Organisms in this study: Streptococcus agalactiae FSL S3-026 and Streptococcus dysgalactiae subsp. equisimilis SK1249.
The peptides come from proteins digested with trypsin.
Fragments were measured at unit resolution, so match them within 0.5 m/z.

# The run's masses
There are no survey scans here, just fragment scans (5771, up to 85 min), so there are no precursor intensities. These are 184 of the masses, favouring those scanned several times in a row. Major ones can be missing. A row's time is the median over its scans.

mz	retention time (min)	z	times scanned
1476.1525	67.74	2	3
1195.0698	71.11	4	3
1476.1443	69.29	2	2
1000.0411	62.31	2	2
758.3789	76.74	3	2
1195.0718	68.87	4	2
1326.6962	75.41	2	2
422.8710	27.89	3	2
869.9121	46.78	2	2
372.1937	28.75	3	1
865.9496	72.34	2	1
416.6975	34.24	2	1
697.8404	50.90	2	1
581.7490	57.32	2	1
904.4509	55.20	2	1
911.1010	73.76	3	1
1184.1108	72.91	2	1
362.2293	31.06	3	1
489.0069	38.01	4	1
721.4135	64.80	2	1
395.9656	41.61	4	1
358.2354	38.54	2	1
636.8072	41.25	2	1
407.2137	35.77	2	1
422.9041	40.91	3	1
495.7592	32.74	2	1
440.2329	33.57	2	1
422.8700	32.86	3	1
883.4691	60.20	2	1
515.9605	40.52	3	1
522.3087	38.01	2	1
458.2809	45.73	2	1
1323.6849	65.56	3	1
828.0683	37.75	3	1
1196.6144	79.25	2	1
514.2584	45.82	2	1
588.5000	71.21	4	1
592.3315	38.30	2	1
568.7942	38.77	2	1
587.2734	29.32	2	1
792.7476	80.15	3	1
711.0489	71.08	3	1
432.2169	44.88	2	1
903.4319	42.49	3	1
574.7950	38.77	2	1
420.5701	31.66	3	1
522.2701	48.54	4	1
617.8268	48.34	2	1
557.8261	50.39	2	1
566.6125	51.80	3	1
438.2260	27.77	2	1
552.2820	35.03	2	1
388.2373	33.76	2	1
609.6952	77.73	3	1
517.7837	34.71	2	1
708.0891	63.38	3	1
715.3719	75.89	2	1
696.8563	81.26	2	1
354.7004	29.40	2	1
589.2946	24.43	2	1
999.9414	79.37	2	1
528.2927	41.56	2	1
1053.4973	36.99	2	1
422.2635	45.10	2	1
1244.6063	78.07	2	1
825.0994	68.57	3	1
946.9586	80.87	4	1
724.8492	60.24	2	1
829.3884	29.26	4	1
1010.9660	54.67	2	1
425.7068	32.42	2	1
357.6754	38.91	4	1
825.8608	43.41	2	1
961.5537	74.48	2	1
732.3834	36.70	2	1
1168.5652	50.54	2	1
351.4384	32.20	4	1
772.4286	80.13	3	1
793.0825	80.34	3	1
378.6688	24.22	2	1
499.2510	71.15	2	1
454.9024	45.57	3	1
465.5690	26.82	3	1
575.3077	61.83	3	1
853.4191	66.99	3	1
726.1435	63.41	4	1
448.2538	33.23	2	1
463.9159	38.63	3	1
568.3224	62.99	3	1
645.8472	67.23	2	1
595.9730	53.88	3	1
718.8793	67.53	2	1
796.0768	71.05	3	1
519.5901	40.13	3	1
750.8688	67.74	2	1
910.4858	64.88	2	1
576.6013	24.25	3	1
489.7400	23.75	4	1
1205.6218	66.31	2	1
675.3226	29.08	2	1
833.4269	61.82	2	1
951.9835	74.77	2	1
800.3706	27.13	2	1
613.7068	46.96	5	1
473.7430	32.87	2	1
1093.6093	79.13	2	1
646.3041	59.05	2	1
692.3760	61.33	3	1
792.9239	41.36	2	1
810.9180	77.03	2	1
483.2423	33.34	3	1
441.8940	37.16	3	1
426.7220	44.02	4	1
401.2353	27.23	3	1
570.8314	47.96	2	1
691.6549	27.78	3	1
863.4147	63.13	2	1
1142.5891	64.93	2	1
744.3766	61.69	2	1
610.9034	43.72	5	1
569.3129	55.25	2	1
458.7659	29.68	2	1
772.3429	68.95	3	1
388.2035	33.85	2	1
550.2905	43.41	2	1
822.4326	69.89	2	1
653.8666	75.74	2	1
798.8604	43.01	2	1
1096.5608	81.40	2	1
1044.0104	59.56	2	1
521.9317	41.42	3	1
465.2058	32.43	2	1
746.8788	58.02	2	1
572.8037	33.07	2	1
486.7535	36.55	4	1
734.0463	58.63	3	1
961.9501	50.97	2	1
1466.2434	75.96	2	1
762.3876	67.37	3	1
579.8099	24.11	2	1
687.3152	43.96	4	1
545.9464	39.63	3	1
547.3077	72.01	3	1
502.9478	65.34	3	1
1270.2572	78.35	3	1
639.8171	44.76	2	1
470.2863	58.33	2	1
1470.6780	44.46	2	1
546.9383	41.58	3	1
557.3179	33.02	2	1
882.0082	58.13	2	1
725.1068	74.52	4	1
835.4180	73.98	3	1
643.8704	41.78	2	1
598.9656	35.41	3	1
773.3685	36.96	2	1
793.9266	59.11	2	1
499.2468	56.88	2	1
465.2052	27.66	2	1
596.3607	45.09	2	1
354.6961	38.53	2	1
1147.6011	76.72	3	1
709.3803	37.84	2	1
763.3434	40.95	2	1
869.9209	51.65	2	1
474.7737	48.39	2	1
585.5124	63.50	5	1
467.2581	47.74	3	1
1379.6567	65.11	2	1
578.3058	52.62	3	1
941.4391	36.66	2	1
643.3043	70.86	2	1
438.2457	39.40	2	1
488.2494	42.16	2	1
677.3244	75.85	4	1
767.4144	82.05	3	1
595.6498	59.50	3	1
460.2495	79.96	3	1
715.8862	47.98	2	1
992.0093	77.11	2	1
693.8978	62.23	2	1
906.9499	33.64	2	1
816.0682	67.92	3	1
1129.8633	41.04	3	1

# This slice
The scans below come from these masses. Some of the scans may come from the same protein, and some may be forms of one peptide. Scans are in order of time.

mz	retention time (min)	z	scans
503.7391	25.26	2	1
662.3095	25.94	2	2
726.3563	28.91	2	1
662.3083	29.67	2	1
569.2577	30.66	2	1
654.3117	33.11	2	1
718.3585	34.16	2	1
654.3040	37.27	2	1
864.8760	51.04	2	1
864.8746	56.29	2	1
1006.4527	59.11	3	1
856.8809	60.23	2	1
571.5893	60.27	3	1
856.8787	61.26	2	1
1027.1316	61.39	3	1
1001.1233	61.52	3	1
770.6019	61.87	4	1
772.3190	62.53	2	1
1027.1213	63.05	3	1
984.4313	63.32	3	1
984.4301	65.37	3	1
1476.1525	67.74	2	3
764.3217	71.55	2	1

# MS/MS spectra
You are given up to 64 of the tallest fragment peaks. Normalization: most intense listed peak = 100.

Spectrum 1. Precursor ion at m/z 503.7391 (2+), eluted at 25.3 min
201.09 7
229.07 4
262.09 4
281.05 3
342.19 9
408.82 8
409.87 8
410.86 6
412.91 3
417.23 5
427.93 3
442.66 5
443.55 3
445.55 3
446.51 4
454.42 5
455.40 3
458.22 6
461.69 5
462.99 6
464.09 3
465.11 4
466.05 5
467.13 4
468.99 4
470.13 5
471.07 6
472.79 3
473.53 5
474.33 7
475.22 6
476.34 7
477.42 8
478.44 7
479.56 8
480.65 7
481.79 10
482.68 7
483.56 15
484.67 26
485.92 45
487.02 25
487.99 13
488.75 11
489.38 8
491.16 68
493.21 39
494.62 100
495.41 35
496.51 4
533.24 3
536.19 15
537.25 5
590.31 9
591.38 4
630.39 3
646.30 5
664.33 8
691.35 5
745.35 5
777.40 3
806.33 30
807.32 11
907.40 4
Assigned peaks: 262.09 [y2 +DK], 476.34 [y4 +VD], 533.24 [y5 +G], 590.31 [y6 +G], 691.35 [y7 +T], 806.33 [y8 +D], 907.40 [y9 +T], 201.09 [b2 +VT], 417.23 [b4 +DT], 474.33 [b5 +G], 630.39 [b7 +GV], 745.35 [b8 +D], 458.22 [y4-H2O], 494.62 [precursor-H2O²⁺], 591.38 [y6 iso1], 807.32 [y8 iso1]
Ranked matches:
* VTDTGGVDDK (99%)

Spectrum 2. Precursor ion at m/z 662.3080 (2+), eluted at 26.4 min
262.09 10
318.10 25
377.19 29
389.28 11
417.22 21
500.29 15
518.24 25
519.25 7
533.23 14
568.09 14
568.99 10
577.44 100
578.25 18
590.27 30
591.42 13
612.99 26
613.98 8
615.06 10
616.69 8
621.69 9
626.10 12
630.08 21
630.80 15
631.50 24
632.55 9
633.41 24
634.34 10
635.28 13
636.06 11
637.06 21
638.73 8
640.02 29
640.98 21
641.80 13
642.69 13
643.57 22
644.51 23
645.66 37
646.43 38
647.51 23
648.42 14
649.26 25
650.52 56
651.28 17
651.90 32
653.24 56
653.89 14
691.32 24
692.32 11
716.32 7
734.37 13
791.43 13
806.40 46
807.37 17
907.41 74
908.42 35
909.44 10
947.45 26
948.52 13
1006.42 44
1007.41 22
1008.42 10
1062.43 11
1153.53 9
Against scan 1, the neutral mass is about 317.14 Da heavier. The peaks in common include that scan's y2, y5, y6, y7, y8 and y9. Moved by the same mass: that scan's b2 to 518.24 (b5 here), b4 to 734.37 (b7 here), b5 to 791.43 (b8 here), b7 to 947.45 (b10 here), b8 to 1062.43 (b11 here).
Assigned peaks: 262.09 [y2 +DK], 377.19 [y3 +D], 533.23 [y5 +GV], 590.27 [y6 +G], 691.32 [y7 +T], 806.40 [y8 +D], 907.41 [y9 +T], 1006.42 [y10 +V], 1153.53 [y11 +M(+15.99)], 577.44 [y11²⁺], 612.99 [y12²⁺ +A], 318.10 [b3 +VAM(+15.99)], 417.22 [b4 +V], 518.24 [b5 +T], 633.41 [b6 +D], 734.37 [b7 +T], 791.43 [b8 +G], 947.45 [b10 +GV], 1062.43 [b11 +D], 500.29 [b5-H2O], 716.32 [b7-H2O], 389.28 [a4], 653.24 [precursor-H2O²⁺], 519.25 [b5 iso1], 591.42 [y6 iso1], 634.34 [b6 iso1], 692.32 [y7 iso1], 807.37 [y8 iso1], 908.42 [y9 iso1], 948.52 [b10 iso1], 1007.41 [y10 iso1]
Ranked matches:
* VAM(+15.99)VTDTGGVDDK (99%)

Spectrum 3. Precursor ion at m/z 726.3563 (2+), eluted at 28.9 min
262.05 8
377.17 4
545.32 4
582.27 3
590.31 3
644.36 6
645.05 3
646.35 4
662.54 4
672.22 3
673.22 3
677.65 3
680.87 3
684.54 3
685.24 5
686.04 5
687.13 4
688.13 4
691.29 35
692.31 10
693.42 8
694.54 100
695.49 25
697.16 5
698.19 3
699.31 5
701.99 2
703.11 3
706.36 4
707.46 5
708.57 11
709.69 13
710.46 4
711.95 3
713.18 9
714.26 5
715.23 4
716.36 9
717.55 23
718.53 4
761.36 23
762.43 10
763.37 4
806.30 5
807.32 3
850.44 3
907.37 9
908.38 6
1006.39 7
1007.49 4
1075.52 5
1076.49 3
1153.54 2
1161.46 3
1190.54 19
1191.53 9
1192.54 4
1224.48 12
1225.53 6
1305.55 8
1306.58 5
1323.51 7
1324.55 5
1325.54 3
Compared with scan 2, the neutral mass is about 128.10 Da heavier. The peaks in common include scan 2's y2, y3, y6, y7, y8, y9, y10 and y11. Moved by the same mass: scan 2's b4 to 545.32 (b5 here), b5 to 646.35 (b6 here), b6 to 761.36 (b7 here), b10 to 1075.52 (b11 here), b11 to 1190.54 (b12 here).
Assigned peaks: 262.05 [y2 +DK], 377.17 [y3 +D], 590.31 [y6 +GGV], 691.29 [y7 +T], 806.30 [y8 +D], 907.37 [y9 +T], 1006.39 [y10 +V], 1153.54 [y11 +M(+15.99)], 1224.48 [y12 +A], 1323.51 [y13 +V], 545.32 [b5], 646.35 [b6 +T], 761.36 [b7 +D], 1075.52 [b11], 1190.54 [b12 +D], 717.55 [precursor-H2O²⁺], 692.31 [y7 iso1], 762.43 [b7 iso1], 807.32 [y8 iso1], 908.38 [y9 iso1], 1007.49 [y10 iso1], 1076.49 [b11 iso1], 1191.53 [b12 iso1], 1225.53 [y12 iso1], 1324.55 [y13 iso1]
Ranked matches:
* KVAM(+15.99)VTDTGGVDDK (99%)

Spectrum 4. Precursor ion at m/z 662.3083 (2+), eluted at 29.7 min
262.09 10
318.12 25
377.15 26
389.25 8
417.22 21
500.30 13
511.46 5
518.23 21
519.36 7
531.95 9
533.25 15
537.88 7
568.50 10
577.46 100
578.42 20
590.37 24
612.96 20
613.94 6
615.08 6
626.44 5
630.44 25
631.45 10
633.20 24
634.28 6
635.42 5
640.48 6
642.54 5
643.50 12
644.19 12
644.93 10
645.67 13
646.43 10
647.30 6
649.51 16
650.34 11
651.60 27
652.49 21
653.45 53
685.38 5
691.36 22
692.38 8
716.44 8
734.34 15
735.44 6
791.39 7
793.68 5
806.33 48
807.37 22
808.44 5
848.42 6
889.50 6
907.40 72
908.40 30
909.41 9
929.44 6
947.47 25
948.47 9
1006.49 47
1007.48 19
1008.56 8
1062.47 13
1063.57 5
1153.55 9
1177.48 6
The same precursor as scan 2, but 3 min later. Recurring here: scan 2's y6, y7, y8, y9, y10, y11, y11²⁺ and y12²⁺.
Assigned peaks: 262.09 [y2 +DK], 377.15 [y3 +D], 533.25 [y5 +GV], 590.37 [y6 +G], 691.36 [y7 +T], 806.33 [y8 +D], 907.40 [y9 +T], 1006.49 [y10 +V], 1153.55 [y11 +M(+15.99)], 577.46 [y11²⁺], 612.96 [y12²⁺ +A], 318.12 [b3 +VAM(+15.99)], 417.22 [b4 +V], 518.23 [b5 +T], 633.20 [b6 +D], 734.34 [b7 +T], 791.39 [b8 +G], 848.42 [b9 +G], 947.47 [b10 +V], 1062.47 [b11 +D], 1177.48 [b12 +D], 889.50 [y9-H2O], 500.30 [b5-H2O], 716.44 [b7-H2O], 929.44 [b10-H2O], 389.25 [a4], 653.45 [precursor-H2O²⁺], 519.36 [b5 iso1], 634.28 [b6 iso1], 692.38 [y7 iso1], 735.44 [b7 iso1], 807.37 [y8 iso1], 908.40 [y9 iso1], 948.47 [b10 iso1], 1007.48 [y10 iso1], 1063.57 [b11 iso1]
Ranked matches:
* VAM(+15.99)VTDTGGVDDK (99%)

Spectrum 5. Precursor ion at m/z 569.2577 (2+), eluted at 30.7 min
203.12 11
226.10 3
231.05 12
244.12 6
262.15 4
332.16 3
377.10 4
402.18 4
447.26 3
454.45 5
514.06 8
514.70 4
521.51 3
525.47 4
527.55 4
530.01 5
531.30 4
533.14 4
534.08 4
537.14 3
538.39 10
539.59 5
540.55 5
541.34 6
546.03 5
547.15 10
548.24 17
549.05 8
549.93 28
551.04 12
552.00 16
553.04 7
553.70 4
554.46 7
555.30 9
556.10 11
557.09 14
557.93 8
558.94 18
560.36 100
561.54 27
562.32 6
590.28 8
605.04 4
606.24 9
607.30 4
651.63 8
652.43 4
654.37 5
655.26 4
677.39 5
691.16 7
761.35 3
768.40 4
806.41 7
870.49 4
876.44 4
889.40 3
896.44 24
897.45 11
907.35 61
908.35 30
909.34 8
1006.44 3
Compared with scan 1, the neutral mass is about 131.04 Da heavier. Shared peaks include scan 1's y2, y5, y6, y7, y8 and y9. Moved by the same mass: scan 1's b2 to 332.16 (b3 here), b4 to 548.24 (b5 here), b7 to 761.35 (b8 here), b8 to 876.44 (b9 here).
Assigned peaks: 262.15 [y2 +DK], 377.10 [y3 +D], 533.14 [y5 +GV], 590.28 [y6 +G], 691.16 [y7 +T], 806.41 [y8 +D], 907.35 [y9 +T], 1006.44 [y10 +V], 231.05 [b2 +MV], 332.16 [b3 +T], 447.26 [b4 +D], 548.24 [b5 +T], 761.35 [b8 +GGV], 876.44 [b9 +D], 244.12 [y2-H2O], 889.40 [y9-H2O], 203.12 [a2], 560.36 [precursor-H2O²⁺], 908.35 [y9 iso1]
Ranked matches:
* MVTDTGGVDDK (99%)

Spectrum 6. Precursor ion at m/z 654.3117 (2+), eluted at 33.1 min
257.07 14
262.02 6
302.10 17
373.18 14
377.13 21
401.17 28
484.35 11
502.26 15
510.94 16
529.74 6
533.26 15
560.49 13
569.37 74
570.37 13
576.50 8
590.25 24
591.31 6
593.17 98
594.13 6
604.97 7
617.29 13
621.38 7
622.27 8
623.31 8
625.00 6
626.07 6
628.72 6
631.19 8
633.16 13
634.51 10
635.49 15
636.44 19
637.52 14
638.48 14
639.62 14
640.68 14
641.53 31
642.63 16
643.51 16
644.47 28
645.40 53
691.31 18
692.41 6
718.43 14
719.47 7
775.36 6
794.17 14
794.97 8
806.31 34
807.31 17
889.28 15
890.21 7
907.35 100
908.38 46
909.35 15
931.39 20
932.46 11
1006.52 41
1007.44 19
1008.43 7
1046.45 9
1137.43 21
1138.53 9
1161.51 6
Relative to scan 2, this peptide measures about 15.99 Da lighter. Recurring here: scan 2's y2, y3, y5, y6, y7, y8, y9 and y10. Shifted by that mass: that scan's b3 to 302.10, b4 to 401.17, b5 to 502.26, b6 to 617.29, b7 to 718.43.
Assigned peaks: 262.02 [y2 +DK], 377.13 [y3 +D], 533.26 [y5 +GV], 590.25 [y6 +G], 691.31 [y7 +T], 806.31 [y8 +D], 907.35 [y9 +T], 1006.52 [y10 +V], 1137.43 [y11 +M], 569.37 [y11²⁺], 604.97 [y12²⁺ +A], 302.10 [b3 +VAM], 401.17 [b4 +V], 502.26 [b5 +T], 617.29 [b6 +D], 718.43 [b7 +T], 775.36 [b8 +G], 931.39 [b10 +GV], 1046.45 [b11 +D], 1161.51 [b12 +D], 373.18 [a4], 645.40 [precursor-H2O²⁺], 591.31 [y6 iso1], 692.41 [y7 iso1], 719.47 [b7 iso1], 807.31 [y8 iso1], 908.38 [y9 iso1], 932.46 [b10 iso1], 1007.44 [y10 iso1], 1138.53 [y11 iso1]
Ranked matches:
* VAMVTDTGGVDDK (99%)

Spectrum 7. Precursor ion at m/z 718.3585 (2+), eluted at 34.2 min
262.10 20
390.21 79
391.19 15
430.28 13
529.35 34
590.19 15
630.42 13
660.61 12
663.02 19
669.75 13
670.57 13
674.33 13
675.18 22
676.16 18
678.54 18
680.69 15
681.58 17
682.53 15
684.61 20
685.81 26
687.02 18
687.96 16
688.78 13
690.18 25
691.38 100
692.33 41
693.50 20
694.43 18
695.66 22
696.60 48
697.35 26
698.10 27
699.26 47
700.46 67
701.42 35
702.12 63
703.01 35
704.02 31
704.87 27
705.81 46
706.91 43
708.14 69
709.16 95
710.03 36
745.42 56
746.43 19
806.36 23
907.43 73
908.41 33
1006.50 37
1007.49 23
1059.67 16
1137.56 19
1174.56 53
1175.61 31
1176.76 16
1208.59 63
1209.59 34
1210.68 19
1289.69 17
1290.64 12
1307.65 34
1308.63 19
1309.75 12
Against scan 3, the neutral mass is about 16.00 Da lighter. The peaks in common include scan 3's y2, y6, y7, y8, y9 and y10. Moved by the same mass: scan 3's b5 to 529.35, b6 to 630.42, b7 to 745.42, b11 to 1059.67, b12 to 1174.56.
Assigned peaks: 262.10 [y2 +DK], 590.19 [y6], 691.38 [y7 +T], 806.36 [y8 +D], 907.43 [y9 +T], 1006.50 [y10 +V], 1137.56 [y11 +M], 1208.59 [y12 +A], 1307.65 [y13 +V], 430.28 [b4], 529.35 [b5 +V], 630.42 [b6 +T], 745.42 [b7 +D], 1059.67 [b11], 1174.56 [b12 +D], 1289.69 [b13 +D], 674.33 [y7-NH3], 709.16 [precursor-H2O²⁺], 692.33 [y7 iso1], 746.43 [b7 iso1], 908.41 [y9 iso1], 1007.49 [y10 iso1], 1175.61 [b12 iso1], 1209.59 [y12 iso1], 1308.63 [y13 iso1]
Ranked matches:
* KVAMVTDTGGVDDK (99%)

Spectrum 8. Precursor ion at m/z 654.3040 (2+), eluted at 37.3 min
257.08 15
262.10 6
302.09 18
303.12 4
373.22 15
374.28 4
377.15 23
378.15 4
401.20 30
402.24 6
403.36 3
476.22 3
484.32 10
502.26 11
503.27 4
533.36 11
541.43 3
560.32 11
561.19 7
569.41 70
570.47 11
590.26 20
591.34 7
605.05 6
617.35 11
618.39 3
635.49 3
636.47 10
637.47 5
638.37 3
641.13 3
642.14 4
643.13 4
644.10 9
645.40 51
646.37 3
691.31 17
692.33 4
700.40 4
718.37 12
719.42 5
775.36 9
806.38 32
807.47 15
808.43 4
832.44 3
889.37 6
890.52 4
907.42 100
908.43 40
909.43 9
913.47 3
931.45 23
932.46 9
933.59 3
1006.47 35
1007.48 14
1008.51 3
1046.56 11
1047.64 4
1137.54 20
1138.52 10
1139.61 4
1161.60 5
The same precursor as scan 6, but 4 min later. The peaks in common include scan 6's y5, y6, y7, y8, y9, y10, y11 and y11²⁺.
Assigned peaks: 262.10 [y2 +DK], 377.15 [y3 +D], 476.22 [y4 +V], 533.36 [y5 +G], 590.26 [y6 +G], 691.31 [y7 +T], 806.38 [y8 +D], 907.42 [y9 +T], 1006.47 [y10 +V], 1137.54 [y11 +M], 569.41 [y11²⁺], 302.09 [b3 +VAM], 401.20 [b4 +V], 502.26 [b5 +T], 617.35 [b6 +D], 718.37 [b7 +T], 775.36 [b8 +G], 832.44 [b9 +G], 931.45 [b10 +V], 1046.56 [b11 +D], 1161.60 [b12 +D], 889.37 [y9-H2O], 560.32 [y11-H2O²⁺], 484.32 [b5-H2O], 700.40 [b7-H2O], 913.47 [b10-H2O], 373.22 [a4], 645.40 [precursor-H2O²⁺], 378.15 [y3 iso1], 402.24 [b4 iso1], 503.27 [b5 iso1], 591.34 [y6 iso1], 618.39 [b6 iso1], 692.33 [y7 iso1], 719.42 [b7 iso1], 807.47 [y8 iso1], 890.52 [y9-H2O iso1], 908.43 [y9 iso1], 932.46 [b10 iso1], 1007.48 [y10 iso1], 1047.64 [b11 iso1], 1138.52 [y11 iso1]
Ranked matches:
* VAMVTDTGGVDDK (90%)

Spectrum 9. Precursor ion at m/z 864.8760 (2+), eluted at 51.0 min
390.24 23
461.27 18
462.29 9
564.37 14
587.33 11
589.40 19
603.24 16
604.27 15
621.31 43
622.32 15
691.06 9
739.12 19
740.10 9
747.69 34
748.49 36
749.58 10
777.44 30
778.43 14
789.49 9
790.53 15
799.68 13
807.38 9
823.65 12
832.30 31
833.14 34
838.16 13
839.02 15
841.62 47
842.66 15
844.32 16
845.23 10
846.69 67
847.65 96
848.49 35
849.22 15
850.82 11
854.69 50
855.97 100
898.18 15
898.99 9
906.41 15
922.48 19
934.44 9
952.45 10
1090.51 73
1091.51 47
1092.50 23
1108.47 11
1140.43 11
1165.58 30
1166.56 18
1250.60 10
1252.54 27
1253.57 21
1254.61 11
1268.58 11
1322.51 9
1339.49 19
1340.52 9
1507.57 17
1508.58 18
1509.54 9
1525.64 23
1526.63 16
Assigned peaks: 390.24 [y3 +WGK], 461.27 [y4 +A], 589.40 [y5 +Q], 777.44 [y7 +GM], 906.41 [y8 +E], 1108.47 [y9 +W(+15.99)], 1165.58 [y10 +G], 1252.54 [y11 +S], 691.06 [y12²⁺ +Q], 747.69 [y13²⁺ +N], 564.37 [b5], 621.31 [b6 +G], 952.45 [b8 +W(+15.99)E], 1140.43 [b10 +GM], 1268.58 [b11 +Q], 1339.49 [b12 +A], 1525.64 [b13 +W], 603.24 [b6-H2O], 934.44 [b8-H2O], 1250.60 [b11-H2O], 1322.51 [b12-NH3], 1507.57 [b13-H2O], 1508.58 [b13-NH3], 855.97 [precursor-H2O²⁺], 622.32 [b6 iso1], 778.43 [y7 iso1], 1166.56 [y10 iso1], 1253.57 [y11 iso1], 1340.52 [b12 iso1], 1509.54 [b13-NH3 iso1], 1526.63 [b13 iso1]
Ranked matches:
* SFNQSGW(+15.99)EGMQAWGK (70%)
* SFNQSGWEGM(+15.99)QAWGK (25%)
The peaks do not settle the modification site.

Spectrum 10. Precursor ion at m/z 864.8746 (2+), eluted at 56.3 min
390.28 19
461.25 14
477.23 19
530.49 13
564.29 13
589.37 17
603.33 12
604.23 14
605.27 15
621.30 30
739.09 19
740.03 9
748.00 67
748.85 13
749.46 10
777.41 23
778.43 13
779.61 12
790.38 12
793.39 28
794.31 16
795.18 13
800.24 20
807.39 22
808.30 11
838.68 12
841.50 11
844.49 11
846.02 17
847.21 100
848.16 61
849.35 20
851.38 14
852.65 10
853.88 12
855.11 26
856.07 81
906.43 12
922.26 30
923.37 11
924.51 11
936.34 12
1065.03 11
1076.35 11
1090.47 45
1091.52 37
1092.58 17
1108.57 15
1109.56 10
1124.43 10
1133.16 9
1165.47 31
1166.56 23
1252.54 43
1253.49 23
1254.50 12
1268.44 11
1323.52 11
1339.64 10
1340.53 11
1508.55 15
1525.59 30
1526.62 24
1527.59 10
Assigned peaks: 390.28 [y3 +WGK], 461.25 [y4 +A], 589.37 [y5 +Q], 793.39 [y7 +GM(+15.99)], 1108.57 [y9 +WE], 1165.47 [y10 +G], 1252.54 [y11 +S], 748.00 [y13²⁺ +NQ], 477.23 [b4], 564.29 [b5 +S], 621.30 [b6 +G], 807.39 [b7 +W], 936.34 [b8 +E], 1268.44 [b11 +GM(+15.99)Q], 1339.64 [b12 +A], 1525.59 [b13 +W], 603.33 [b6-H2O], 604.23 [b6-NH3], 790.38 [b7-NH3], 1508.55 [b13-NH3], 856.07 [precursor-H2O²⁺], 794.31 [y7 iso1], 808.30 [b7 iso1], 1109.56 [y9 iso1], 1166.56 [y10 iso1], 1253.49 [y11 iso1], 1526.62 [b13 iso1]
Ranked matches:
* SFNQSGWEGM(+15.99)QAWGK (99%)

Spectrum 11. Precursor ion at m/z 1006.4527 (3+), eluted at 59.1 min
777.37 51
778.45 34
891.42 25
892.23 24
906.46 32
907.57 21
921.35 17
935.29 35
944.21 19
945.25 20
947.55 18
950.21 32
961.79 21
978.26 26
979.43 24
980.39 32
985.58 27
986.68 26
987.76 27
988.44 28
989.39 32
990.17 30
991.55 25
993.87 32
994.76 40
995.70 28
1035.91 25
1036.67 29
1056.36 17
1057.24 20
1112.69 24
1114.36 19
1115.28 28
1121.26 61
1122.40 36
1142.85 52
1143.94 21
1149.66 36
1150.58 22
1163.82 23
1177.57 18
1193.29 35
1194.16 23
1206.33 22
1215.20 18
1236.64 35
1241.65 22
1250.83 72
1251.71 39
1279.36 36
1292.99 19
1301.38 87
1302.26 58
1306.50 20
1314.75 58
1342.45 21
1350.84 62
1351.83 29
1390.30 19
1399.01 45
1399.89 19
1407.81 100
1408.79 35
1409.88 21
Assigned peaks: 777.37 [y7], 906.46 [y8 +E], 1236.64 [y11 +SGW], 921.35 [y16²⁺], 1035.91 [y18²⁺ +DD], 1114.36 [y20²⁺ +GV], 1142.85 [y21²⁺ +G], 1193.29 [y22²⁺ +T], 1250.83 [y23²⁺ +D], 1301.38 [y24²⁺ +T], 1350.84 [y25²⁺ +V], 947.55 [b10], 1177.57 [b12 +DD], 891.42 [b17²⁺], 935.29 [b18²⁺ +S], 1121.26 [b21²⁺ +GWE], 1215.20 [b23²⁺ +GM], 1279.36 [b24²⁺ +Q], 1314.75 [b25²⁺ +A], 1407.81 [b26²⁺ +W], 1149.66 [y10 or b22²⁺], 907.57 [y8 iso1]
Ranked matches:
* VAM(+15.99)VTDTGGVDDKSFNQSGWEGMQAWGK (99%)

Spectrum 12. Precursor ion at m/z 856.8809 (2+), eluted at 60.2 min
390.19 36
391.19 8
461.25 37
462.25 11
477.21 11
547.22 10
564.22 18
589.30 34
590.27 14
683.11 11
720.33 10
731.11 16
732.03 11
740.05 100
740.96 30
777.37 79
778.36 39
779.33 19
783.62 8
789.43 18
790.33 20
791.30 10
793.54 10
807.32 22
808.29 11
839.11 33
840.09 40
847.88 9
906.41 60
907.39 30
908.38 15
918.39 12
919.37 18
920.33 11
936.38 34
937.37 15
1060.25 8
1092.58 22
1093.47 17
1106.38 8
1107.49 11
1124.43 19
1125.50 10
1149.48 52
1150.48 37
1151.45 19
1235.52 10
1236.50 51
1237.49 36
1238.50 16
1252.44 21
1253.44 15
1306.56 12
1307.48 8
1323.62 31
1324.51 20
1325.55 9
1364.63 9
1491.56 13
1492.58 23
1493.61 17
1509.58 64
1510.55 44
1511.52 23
Compared with scan 10, the neutral mass is about 15.99 Da lighter. Shared peaks include that scan's b4, b5, b7, b8, y3, y4 and y5. Shifted by that mass: that scan's b11 to 1252.44, b12 to 1323.62, b13 to 1509.58, y7 to 777.37, y9 to 1092.58.
Assigned peaks: 390.19 [y3 +WGK], 461.25 [y4 +A], 589.30 [y5 +Q], 720.33 [y6 +M], 777.37 [y7 +G], 906.41 [y8 +E], 1092.58 [y9 +W], 1149.48 [y10 +G], 1236.50 [y11 +S], 1364.63 [y12 +Q], 740.05 [y13²⁺ +N], 477.21 [b4], 564.22 [b5 +S], 807.32 [b7 +GW], 936.38 [b8 +E], 1124.43 [b10 +GM], 1252.44 [b11 +Q], 1323.62 [b12 +A], 1509.58 [b13 +W], 547.22 [b5-NH3], 790.33 [b7-NH3], 918.39 [b8-H2O], 919.37 [b8-NH3], 1106.38 [b10-H2O], 1107.49 [b10-NH3], 1235.52 [b11-NH3], 1306.56 [b12-NH3], 1491.56 [b13-H2O], 1492.58 [b13-NH3], 847.88 [precursor-H2O²⁺], 391.19 [y3 iso1], 462.25 [y4 iso1], 590.27 [y5 iso1], 778.36 [y7 iso1], 791.30 [b7-NH3 iso1], 808.29 [b7 iso1], 907.39 [y8 iso1], 920.33 [b8-NH3 iso1], 937.37 [b8 iso1], 1093.47 [y9 iso1], 1125.50 [b10 iso1], 1150.48 [y10 iso1], 1237.49 [y11 iso1], 1253.44 [b11 iso1], 1307.48 [b12-NH3 iso1], 1324.51 [b12 iso1], 1493.61 [b13-NH3 iso1], 1510.55 [b13 iso1]
Ranked matches:
* SFNQSGWEGMQAWGK (99%)

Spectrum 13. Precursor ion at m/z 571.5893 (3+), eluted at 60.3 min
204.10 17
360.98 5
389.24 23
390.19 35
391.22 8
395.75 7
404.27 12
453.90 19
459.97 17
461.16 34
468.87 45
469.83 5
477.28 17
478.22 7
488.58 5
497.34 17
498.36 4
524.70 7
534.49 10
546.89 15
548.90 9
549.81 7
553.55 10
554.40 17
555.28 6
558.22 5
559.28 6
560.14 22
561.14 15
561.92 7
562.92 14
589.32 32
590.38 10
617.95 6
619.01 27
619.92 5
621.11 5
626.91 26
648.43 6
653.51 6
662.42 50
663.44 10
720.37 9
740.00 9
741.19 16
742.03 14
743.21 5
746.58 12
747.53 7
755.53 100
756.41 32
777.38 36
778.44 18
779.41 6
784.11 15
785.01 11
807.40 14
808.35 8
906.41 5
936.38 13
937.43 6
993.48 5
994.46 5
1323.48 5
The same neutral mass as scan 12, in a different charge state and at about the same time. Shared peaks include scan 12's b12, y3, y4, y5, y6, y7, y8 and y13²⁺.
Assigned peaks: 204.10 [y2 +GK], 390.19 [y3 +W], 461.16 [y4 +A], 589.32 [y5 +Q], 720.37 [y6 +M], 777.38 [y7 +G], 389.24 [y7²⁺], 906.41 [y8 +E], 453.90 [y8²⁺], 546.89 [y9²⁺ +W], 619.01 [y11²⁺ +SG], 740.00 [y13²⁺ +NQ], 477.28 [b4], 807.40 [b7 +SGW], 404.27 [b7²⁺], 936.38 [b8 +E], 468.87 [b8²⁺], 993.48 [b9 +G], 497.34 [b9²⁺], 562.92 [b10²⁺ +M], 626.91 [b11²⁺ +Q], 1323.48 [b12 +A], 662.42 [b12²⁺], 755.53 [b13²⁺ +W], 784.11 [b14²⁺ +G], 459.97 [b8-H2O²⁺], 617.95 [b11-H2O²⁺], 746.58 [b13-H2O²⁺], 391.22 [y3 iso1], 478.22 [b4 iso1], 590.38 [y5 iso1], 778.44 [y7 iso1], 808.35 [b7 iso1], 937.43 [b8 iso1]
Ranked matches:
* SFNQSGWEGMQAWGK (99%)

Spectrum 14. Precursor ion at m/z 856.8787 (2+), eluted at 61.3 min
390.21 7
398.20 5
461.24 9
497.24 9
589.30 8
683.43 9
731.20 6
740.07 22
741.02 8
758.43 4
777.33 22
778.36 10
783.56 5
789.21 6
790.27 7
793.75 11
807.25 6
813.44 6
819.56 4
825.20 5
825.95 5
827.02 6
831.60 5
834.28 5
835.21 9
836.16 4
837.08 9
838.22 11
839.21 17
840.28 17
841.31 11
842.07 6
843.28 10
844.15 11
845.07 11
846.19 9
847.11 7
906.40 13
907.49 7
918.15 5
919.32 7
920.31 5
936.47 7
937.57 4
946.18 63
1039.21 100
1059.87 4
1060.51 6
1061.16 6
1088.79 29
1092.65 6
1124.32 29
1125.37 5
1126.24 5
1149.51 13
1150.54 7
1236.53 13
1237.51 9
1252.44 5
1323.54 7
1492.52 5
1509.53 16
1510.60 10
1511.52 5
The same neutral mass as scan 13, at another charge. Shared peaks include that scan's b8, b12, y3, y4, y5, y7, y8 and y13²⁺.
Assigned peaks: 390.21 [y3 +WGK], 461.24 [y4 +A], 589.30 [y5 +Q], 777.33 [y7 +GM], 906.40 [y8 +E], 1149.51 [y10 +GW], 1236.53 [y11 +S], 740.07 [y13²⁺ +NQ], 813.44 [y14²⁺ +F], 807.25 [b7], 936.47 [b8 +E], 1124.32 [b10 +GM], 1252.44 [b11 +Q], 1323.54 [b12 +A], 1509.53 [b13 +W], 790.27 [b7-NH3], 919.32 [b8-NH3], 1492.52 [b13-NH3], 778.36 [y7 iso1], 907.49 [y8 iso1], 937.57 [b8 iso1], 1125.37 [b10 iso1], 1150.54 [y10 iso1], 1237.51 [y11 iso1], 1510.60 [b13 iso1]
Ranked matches:
* SFNQSGWEGMQAWGK (99%)

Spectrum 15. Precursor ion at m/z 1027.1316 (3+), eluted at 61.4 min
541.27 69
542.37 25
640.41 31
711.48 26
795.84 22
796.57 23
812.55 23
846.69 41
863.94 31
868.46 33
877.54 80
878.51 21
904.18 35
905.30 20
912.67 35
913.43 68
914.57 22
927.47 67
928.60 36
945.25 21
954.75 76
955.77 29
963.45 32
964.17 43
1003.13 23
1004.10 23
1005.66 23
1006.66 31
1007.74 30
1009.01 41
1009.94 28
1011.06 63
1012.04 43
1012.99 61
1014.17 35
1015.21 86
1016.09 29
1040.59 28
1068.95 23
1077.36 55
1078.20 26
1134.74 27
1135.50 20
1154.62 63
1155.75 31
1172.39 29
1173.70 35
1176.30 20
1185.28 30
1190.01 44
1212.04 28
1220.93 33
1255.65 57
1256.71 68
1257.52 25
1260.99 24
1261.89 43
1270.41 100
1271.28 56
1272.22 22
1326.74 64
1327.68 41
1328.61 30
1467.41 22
Assigned peaks: 541.27 [y5], 640.41 [y6 +V], 711.48 [y7 +A], 812.55 [y8 +T], 927.47 [y9 +D], 1040.59 [y10 +L], 1154.62 [y11 +N], 1255.65 [y12 +T], 1326.74 [y13 +A], 846.69 [y16²⁺ +SDY], 954.75 [y18²⁺ +SE], 795.84 [b15²⁺], 877.54 [b16²⁺ +Y], 963.45 [b18²⁺ +AT], 1077.36 [b20²⁺ +NL], 1134.74 [b21²⁺ +D], 1185.28 [b22²⁺ +T], 1220.93 [b23²⁺ +A], 1270.41 [b24²⁺ +V], 868.46 [b8-H2O or b16-H2O²⁺], 1467.41 [b28²⁺ or y28-H2O²⁺], 542.37 [y5 iso1], 928.60 [y9 iso1], 1155.75 [y11 iso1], 1327.68 [y13 iso1]
Ranked matches:
* KGAGFDYFQSASESDYATNLDTAVSSGYK (99%)

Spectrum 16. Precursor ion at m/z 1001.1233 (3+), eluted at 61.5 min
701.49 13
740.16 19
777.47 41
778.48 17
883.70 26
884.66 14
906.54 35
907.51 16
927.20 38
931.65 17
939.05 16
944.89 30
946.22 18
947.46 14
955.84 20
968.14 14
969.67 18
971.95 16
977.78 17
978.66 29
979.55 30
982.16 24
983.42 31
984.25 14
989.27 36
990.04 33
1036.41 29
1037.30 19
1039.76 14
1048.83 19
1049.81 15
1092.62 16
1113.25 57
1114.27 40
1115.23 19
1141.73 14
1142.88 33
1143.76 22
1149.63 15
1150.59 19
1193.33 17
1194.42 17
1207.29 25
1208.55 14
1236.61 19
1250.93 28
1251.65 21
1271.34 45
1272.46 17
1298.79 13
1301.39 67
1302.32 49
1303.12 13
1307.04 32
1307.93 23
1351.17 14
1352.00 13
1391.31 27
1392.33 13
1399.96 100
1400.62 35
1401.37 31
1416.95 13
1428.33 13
Compared with scan 11, the neutral mass is about 15.99 Da lighter. The peaks in common include scan 11's y7, y8, y11, y21²⁺, y22²⁺, y23²⁺ and y24²⁺. Moved by the same mass, divided by the ion's charge: that scan's b10 to 931.65, b17²⁺ to 883.70, b18²⁺ to 927.20, b21²⁺ to 1113.25, b23²⁺ to 1207.29.
Assigned peaks: 777.47 [y7], 906.54 [y8 +E], 1092.62 [y9 +W], 1149.63 [y10 +G], 1236.61 [y11 +S], 978.66 [y17²⁺], 1142.88 [y21²⁺], 1193.33 [y22²⁺ +T], 1250.93 [y23²⁺ +D], 1301.39 [y24²⁺ +T], 931.65 [b10], 883.70 [b17²⁺], 927.20 [b18²⁺ +S], 1048.83 [b20²⁺ +GW], 1113.25 [b21²⁺ +E], 1141.73 [b22²⁺ +G], 1207.29 [b23²⁺ +M], 1271.34 [b24²⁺ +Q], 1307.04 [b25²⁺ +A], 1399.96 [b26²⁺ +W], 1428.33 [b27²⁺ +G], 778.48 [y7 iso1], 907.51 [y8 iso1]
Ranked matches:
* VAMVTDTGGVDDKSFNQSGWEGMQAWGK (99%)

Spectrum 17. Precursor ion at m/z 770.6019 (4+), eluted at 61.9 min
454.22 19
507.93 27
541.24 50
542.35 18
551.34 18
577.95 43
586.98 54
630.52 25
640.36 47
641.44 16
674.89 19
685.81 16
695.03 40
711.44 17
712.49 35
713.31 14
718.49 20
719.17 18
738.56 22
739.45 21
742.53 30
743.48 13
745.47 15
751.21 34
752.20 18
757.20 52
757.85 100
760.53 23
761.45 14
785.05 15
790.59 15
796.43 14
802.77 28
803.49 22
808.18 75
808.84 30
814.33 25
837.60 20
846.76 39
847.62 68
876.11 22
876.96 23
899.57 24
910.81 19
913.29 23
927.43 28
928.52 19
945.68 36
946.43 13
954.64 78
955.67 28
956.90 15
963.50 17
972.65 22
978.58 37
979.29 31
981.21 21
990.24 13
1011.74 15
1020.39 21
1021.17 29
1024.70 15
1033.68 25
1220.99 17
The same neutral mass as scan 15, at another charge and at about the same time. The peaks in common include that scan's b18²⁺, y5, y6, y7, y9, y16²⁺ and y18²⁺.
Assigned peaks: 454.22 [y4], 541.24 [y5 +S], 640.36 [y6 +V], 711.44 [y7 +A], 927.43 [y9 +DT], 745.47 [y14²⁺], 802.77 [y15²⁺ +D], 846.76 [y16²⁺ +S], 910.81 [y17²⁺ +E], 954.64 [y18²⁺ +S], 990.24 [y19²⁺ +A], 1033.68 [y20²⁺ +S], 507.93 [b9²⁺], 551.34 [b10²⁺ +S], 586.98 [b11²⁺ +A], 630.52 [b12²⁺ +S], 695.03 [b13²⁺ +E], 738.56 [b14²⁺ +S], 963.50 [b18²⁺], 1020.39 [b19²⁺ +N], 542.35 [y5 iso1], 641.44 [y6 iso1], 928.52 [y9 iso1]
Ranked matches:
* KGAGFDYFQSASESDYATNLDTAVSSGYK (99%)

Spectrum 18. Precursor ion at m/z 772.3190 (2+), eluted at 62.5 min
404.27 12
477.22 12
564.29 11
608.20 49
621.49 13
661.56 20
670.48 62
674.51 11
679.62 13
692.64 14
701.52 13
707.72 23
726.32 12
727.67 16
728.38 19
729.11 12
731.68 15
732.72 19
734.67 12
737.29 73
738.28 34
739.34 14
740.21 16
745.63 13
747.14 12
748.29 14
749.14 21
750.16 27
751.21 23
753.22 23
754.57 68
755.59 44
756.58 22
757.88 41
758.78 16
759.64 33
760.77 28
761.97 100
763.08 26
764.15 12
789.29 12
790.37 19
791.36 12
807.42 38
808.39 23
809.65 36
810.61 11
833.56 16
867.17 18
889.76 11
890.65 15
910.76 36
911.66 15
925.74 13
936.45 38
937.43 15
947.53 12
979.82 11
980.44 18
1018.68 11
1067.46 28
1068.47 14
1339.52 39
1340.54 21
Relative to scan 10, this peptide measures about 185.11 Da lighter. The peaks in common include scan 10's b4, b5, b7, b8 and b12. Shifted by that mass: scan 10's y5 to 404.27 (y3 here), y7 to 608.20 (y5 here), y10 to 980.44 (y8 here), y11 to 1067.46 (y9 here).
Assigned peaks: 404.27 [y3 +QAW], 608.20 [y5 +GM(+15.99)], 737.29 [y6 +E], 980.44 [y8 +GW], 1067.46 [y9 +S], 477.22 [b4], 564.29 [b5 +S], 807.42 [b7 +GW], 936.45 [b8 +E], 1339.52 [b12], 789.29 [b7-H2O], 790.37 [b7-NH3], 738.28 [y6 iso1], 791.36 [b7-NH3 iso1], 808.39 [b7 iso1], 937.43 [b8 iso1], 1068.47 [y9 iso1], 1340.54 [b12 iso1]
Ranked matches:
* SFNQSGWEGM(+15.99)QAW (99%)

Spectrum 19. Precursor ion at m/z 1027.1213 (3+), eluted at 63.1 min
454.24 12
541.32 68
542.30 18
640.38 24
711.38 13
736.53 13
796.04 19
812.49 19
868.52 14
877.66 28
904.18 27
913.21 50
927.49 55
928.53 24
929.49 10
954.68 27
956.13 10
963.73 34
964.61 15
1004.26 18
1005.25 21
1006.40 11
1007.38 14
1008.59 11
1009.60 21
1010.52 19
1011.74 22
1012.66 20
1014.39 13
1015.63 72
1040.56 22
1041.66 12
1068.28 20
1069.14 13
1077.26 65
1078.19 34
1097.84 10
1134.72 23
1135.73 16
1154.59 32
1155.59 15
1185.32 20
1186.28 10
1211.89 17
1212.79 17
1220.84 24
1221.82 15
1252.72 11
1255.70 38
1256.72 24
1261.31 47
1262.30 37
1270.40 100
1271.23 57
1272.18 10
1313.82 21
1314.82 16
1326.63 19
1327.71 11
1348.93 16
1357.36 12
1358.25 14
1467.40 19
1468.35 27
The same precursor as scan 15, but 2 min later. Shared peaks include scan 15's y6, y7, y8, y9, y10, y11, y12 and y13.
Assigned peaks: 454.24 [y4], 541.32 [y5 +S], 640.38 [y6 +V], 711.38 [y7 +A], 812.49 [y8 +T], 927.49 [y9 +D], 1040.56 [y10 +L], 1154.59 [y11 +N], 1255.70 [y12 +T], 1326.63 [y13 +A], 1097.84 [y21²⁺], 1252.72 [y23²⁺ +YF], 1014.39 [b9], 796.04 [b15²⁺], 877.66 [b16²⁺ +Y], 913.21 [b17²⁺ +A], 963.73 [b18²⁺ +T], 1077.26 [b20²⁺ +NL], 1134.72 [b21²⁺ +D], 1185.32 [b22²⁺ +T], 1220.84 [b23²⁺ +A], 1270.40 [b24²⁺ +V], 1313.82 [b25²⁺ +S], 1357.36 [b26²⁺ +S], 736.53 [y14-H2O²⁺], 1261.31 [b24-H2O²⁺], 868.52 [b16-H2O²⁺ or b8-H2O], 954.68 [y18²⁺ or b18-H2O²⁺], 1467.40 [b28²⁺ or y28-H2O²⁺], 542.30 [y5 iso1], 928.53 [y9 iso1], 1041.66 [y10 iso1], 1256.72 [y12 iso1], 1327.71 [y13 iso1]
Ranked matches:
* KGAGFDYFQSASESDYATNLDTAVSSGYK (90%)

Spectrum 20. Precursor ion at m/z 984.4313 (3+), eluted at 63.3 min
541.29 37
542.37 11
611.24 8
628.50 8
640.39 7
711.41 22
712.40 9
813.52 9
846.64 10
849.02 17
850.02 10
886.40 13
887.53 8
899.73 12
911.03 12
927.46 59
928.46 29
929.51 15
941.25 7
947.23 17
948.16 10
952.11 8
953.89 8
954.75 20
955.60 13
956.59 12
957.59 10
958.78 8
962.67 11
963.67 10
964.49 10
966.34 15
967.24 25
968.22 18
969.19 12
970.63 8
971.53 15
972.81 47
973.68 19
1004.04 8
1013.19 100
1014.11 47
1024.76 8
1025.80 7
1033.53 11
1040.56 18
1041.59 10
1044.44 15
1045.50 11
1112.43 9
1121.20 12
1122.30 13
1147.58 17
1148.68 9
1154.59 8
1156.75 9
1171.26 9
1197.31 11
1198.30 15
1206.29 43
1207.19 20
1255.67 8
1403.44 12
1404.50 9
Compared with scan 19, the neutral mass is about 128.07 Da lighter. Shared peaks include that scan's y5, y6, y7, y9, y10, y11 and y12. Moved by the same mass, divided by the ion's charge: scan 19's b9 to 886.40 (b8 here), b16²⁺ to 813.52 (b15²⁺ here), b17²⁺ to 849.02 (b16²⁺ here), b18²⁺ to 899.73 (b17²⁺ here), b20²⁺ to 1013.19 (b19²⁺ here).
Assigned peaks: 541.29 [y5], 640.39 [y6 +V], 711.41 [y7 +A], 927.46 [y9 +DT], 1040.56 [y10 +L], 1154.59 [y11 +N], 1255.67 [y12 +T], 628.50 [y12²⁺], 846.64 [y16²⁺], 911.03 [y17²⁺ +E], 954.75 [y18²⁺ +S], 1033.53 [y20²⁺ +SA], 1171.26 [y22²⁺ +FQ], 611.24 [b6], 886.40 [b8 +FQ], 1044.44 [b10 +SA], 813.52 [b15²⁺], 849.02 [b16²⁺ +A], 899.73 [b17²⁺ +T], 1013.19 [b19²⁺ +NL], 1121.20 [b21²⁺ +DT], 1156.75 [b22²⁺ +A], 1206.29 [b23²⁺ +V], 1004.04 [b19-H2O²⁺], 1147.58 [b22-H2O²⁺], 542.37 [y5 iso1], 712.40 [y7 iso1], 887.53 [b8 iso1], 928.46 [y9 iso1], 1041.59 [y10 iso1], 1045.50 [b10 iso1]
Ranked matches:
* GAGFDYFQSASESDYATNLDTAVSSGYK (90%)

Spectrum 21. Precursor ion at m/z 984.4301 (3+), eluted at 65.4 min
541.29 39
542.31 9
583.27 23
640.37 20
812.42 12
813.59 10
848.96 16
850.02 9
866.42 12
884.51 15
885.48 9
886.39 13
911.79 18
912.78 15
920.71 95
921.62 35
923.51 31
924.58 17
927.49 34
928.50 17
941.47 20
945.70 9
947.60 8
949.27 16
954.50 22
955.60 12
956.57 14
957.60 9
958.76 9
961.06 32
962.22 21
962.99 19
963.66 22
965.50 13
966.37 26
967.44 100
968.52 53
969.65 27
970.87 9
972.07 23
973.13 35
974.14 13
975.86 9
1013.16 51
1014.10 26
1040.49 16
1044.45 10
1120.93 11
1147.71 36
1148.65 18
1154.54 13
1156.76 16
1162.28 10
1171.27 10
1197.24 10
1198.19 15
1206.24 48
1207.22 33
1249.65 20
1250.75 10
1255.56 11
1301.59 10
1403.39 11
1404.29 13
Same precursor as scan 20, but 2 min later. Recurring here: scan 20's y5, y6, y9, y10, y11, y12, y18²⁺ and y22²⁺.
Assigned peaks: 541.29 [y5], 640.37 [y6 +V], 812.42 [y8 +TA], 927.49 [y9 +D], 1040.49 [y10 +L], 1154.54 [y11 +N], 1255.56 [y12 +T], 954.50 [y18²⁺], 1171.27 [y22²⁺], 886.39 [b8], 1044.45 [b10 +SA], 848.96 [b16²⁺], 956.57 [b18²⁺ +TN], 1013.16 [b19²⁺ +L], 1120.93 [b21²⁺ +DT], 1156.76 [b22²⁺ +A], 1206.24 [b23²⁺ +V], 1249.65 [b24²⁺ +S], 947.60 [b18-H2O²⁺], 1147.71 [b22-H2O²⁺], 1197.24 [b23-H2O²⁺], 1403.39 [b27²⁺ or y26-H2O²⁺], 542.31 [y5 iso1], 928.50 [y9 iso1]
Ranked matches:
* GAGFDYFQSASESDYATNLDTAVSSGYK (90%)

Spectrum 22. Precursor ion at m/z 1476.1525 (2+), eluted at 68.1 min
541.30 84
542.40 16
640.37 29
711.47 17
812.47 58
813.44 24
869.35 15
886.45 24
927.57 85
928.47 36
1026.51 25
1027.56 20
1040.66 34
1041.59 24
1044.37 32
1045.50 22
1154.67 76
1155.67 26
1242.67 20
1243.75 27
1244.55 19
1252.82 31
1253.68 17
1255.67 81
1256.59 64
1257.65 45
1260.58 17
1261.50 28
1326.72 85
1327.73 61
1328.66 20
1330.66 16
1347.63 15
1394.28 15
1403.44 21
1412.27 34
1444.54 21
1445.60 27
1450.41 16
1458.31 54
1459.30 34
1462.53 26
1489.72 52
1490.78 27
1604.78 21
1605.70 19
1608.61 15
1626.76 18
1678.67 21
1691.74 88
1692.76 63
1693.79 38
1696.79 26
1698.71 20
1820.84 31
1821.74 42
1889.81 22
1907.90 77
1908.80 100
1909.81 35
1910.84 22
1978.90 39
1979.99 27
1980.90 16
Same neutral mass as scan 20, at another charge, but 5 min later. The peaks in common include that scan's b10, y5, y6, y7, y9, y10, y11 and y12.
Assigned peaks: 541.30 [y5], 640.37 [y6 +V], 711.47 [y7 +A], 812.47 [y8 +T], 927.57 [y9 +D], 1040.66 [y10 +L], 1154.67 [y11 +N], 1255.67 [y12 +T], 1326.72 [y13 +A], 1489.72 [y14 +Y], 1604.78 [y15 +D], 1691.74 [y16 +S], 1820.84 [y17 +E], 1907.90 [y18 +S], 1978.90 [y19 +A], 1252.82 [y23²⁺], 1412.27 [y26²⁺ +GFD], 886.45 [b8], 1044.37 [b10 +SA], 1260.58 [b12 +SE], 1347.63 [b13 +S], 1462.53 [b14 +D], 1696.79 [b16 +YA], 1889.81 [y18-H2O], 1243.75 [y23-H2O²⁺], 869.35 [b8-NH3], 1026.51 [b10-H2O], 1242.67 [b12-H2O], 1330.66 [b13-NH3], 1444.54 [b14-H2O], 1445.60 [b14-NH3], 1608.61 [b15-NH3], 1678.67 [b16-H2O], 542.40 [y5 iso1], 813.44 [y8 iso1], 928.47 [y9 iso1], 1041.59 [y10 iso1], 1045.50 [b10 iso1], 1155.67 [y11 iso1], 1256.59 [y12 iso1], 1327.73 [y13 iso1], 1490.78 [y14 iso1], 1605.70 [y15 iso1], 1692.76 [y16 iso1], 1821.74 [y17 iso1], 1908.80 [y18 iso1], 1979.99 [y19 iso1]
Ranked matches:
* GAGFDYFQSASESDYATNLDTAVSSGYK (99%)

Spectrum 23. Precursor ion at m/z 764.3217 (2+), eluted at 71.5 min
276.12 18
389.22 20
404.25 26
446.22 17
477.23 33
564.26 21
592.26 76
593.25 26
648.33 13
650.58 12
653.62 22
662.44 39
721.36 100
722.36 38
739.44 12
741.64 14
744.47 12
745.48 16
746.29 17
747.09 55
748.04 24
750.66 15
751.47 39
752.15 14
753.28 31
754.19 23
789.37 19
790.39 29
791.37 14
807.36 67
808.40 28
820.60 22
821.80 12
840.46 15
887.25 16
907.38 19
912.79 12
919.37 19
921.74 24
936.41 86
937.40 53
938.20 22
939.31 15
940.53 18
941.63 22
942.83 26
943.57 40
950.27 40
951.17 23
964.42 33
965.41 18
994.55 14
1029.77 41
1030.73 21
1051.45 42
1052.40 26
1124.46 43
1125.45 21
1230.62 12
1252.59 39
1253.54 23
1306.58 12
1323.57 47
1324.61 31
Relative to scan 18, the neutral mass is about 15.99 Da lighter. Shared peaks include that scan's b4, b5, b7, b8 and y3. Shifted by that mass: scan 18's b12 to 1323.57, y5 to 592.26, y6 to 721.36, y8 to 964.42, y9 to 1051.45.
Assigned peaks: 276.12 [y2 +AW], 404.25 [y3 +Q], 592.26 [y5 +GM], 721.36 [y6 +E], 907.38 [y7 +W], 964.42 [y8 +G], 1051.45 [y9 +S], 477.23 [b4], 564.26 [b5 +S], 807.36 [b7 +GW], 936.41 [b8 +E], 1124.46 [b10 +GM], 1252.59 [b11 +Q], 1323.57 [b12 +A], 789.37 [b7-H2O], 790.39 [b7-NH3], 919.37 [b8-NH3], 1306.58 [b12-NH3], 593.25 [y5 iso1], 722.36 [y6 iso1], 791.37 [b7-NH3 iso1], 808.40 [b7 iso1], 937.40 [b8 iso1], 965.41 [y8 iso1], 1052.40 [y9 iso1], 1125.45 [b10 iso1], 1253.54 [b11 iso1], 1324.61 [b12 iso1]
Ranked matches:
* SFNQSGWEGMQAW (99%)

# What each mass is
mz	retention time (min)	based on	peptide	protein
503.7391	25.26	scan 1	VTDTGGVDDK	Membrane protein (A0A0H1U3E5)
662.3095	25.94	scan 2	VAM(+15.99)VTDTGGVDDK	Membrane protein (A0A0H1U3E5)
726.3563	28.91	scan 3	KVAM(+15.99)VTDTGGVDDK	Membrane protein (A0A0H1U3E5)
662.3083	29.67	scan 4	VAM(+15.99)VTDTGGVDDK	Membrane protein (A0A0H1U3E5)
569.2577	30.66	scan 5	MVTDTGGVDDK	Membrane protein (A0A0H1U3E5)
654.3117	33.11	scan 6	VAMVTDTGGVDDK	Membrane protein (A0A0H1U3E5)
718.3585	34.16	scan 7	KVAMVTDTGGVDDK	Membrane protein (A0A0H1U3E5)
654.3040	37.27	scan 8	VAMVTDTGGVDDK	Membrane protein (A0A0H1U3E5)
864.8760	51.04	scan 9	SFNQSGW(+15.99)EGMQAWGK (site uncertain)	Membrane protein (A0A0H1U3E5)
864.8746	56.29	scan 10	SFNQSGWEGM(+15.99)QAWGK	Membrane protein (A0A0H1U3E5)
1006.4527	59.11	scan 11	VAM(+15.99)VTDTGGVDDKSFNQSGWEGMQAWGK	Membrane protein (A0A0H1U3E5)
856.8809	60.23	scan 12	SFNQSGWEGMQAWGK	Membrane protein (A0A0H1U3E5)
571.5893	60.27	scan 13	SFNQSGWEGMQAWGK	Membrane protein (A0A0H1U3E5)
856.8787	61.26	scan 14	SFNQSGWEGMQAWGK	Membrane protein (A0A0H1U3E5)
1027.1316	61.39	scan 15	KGAGFDYFQSASESDYATNLDTAVSSGYK	Membrane protein (A0A0H1U3E5)
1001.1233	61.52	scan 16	VAMVTDTGGVDDKSFNQSGWEGMQAWGK	Membrane protein (A0A0H1U3E5)
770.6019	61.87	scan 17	KGAGFDYFQSASESDYATNLDTAVSSGYK	Membrane protein (A0A0H1U3E5)
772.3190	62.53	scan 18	SFNQSGWEGM(+15.99)QAW	Membrane protein (A0A0H1U3E5)
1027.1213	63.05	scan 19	KGAGFDYFQSASESDYATNLDTAVSSGYK	Membrane protein (A0A0H1U3E5)
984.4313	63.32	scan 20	GAGFDYFQSASESDYATNLDTAVSSGYK	Membrane protein (A0A0H1U3E5)
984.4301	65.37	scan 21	GAGFDYFQSASESDYATNLDTAVSSGYK	Membrane protein (A0A0H1U3E5)
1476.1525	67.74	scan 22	GAGFDYFQSASESDYATNLDTAVSSGYK	Membrane protein (A0A0H1U3E5)
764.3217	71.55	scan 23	SFNQSGWEGMQAW	Membrane protein (A0A0H1U3E5)

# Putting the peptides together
- Scans 1, 2, 3, 4, 5, 6, 7, 8, 9, 10, 11, 12, 13, 14, 15, 16, 17, 18, 19, 20, 21, 22 and 23: 9 peptides of Membrane protein (tmpC_2, A0A0H1U3E5). These scans cover residues 37-65 and 71-99 of its 349 residues.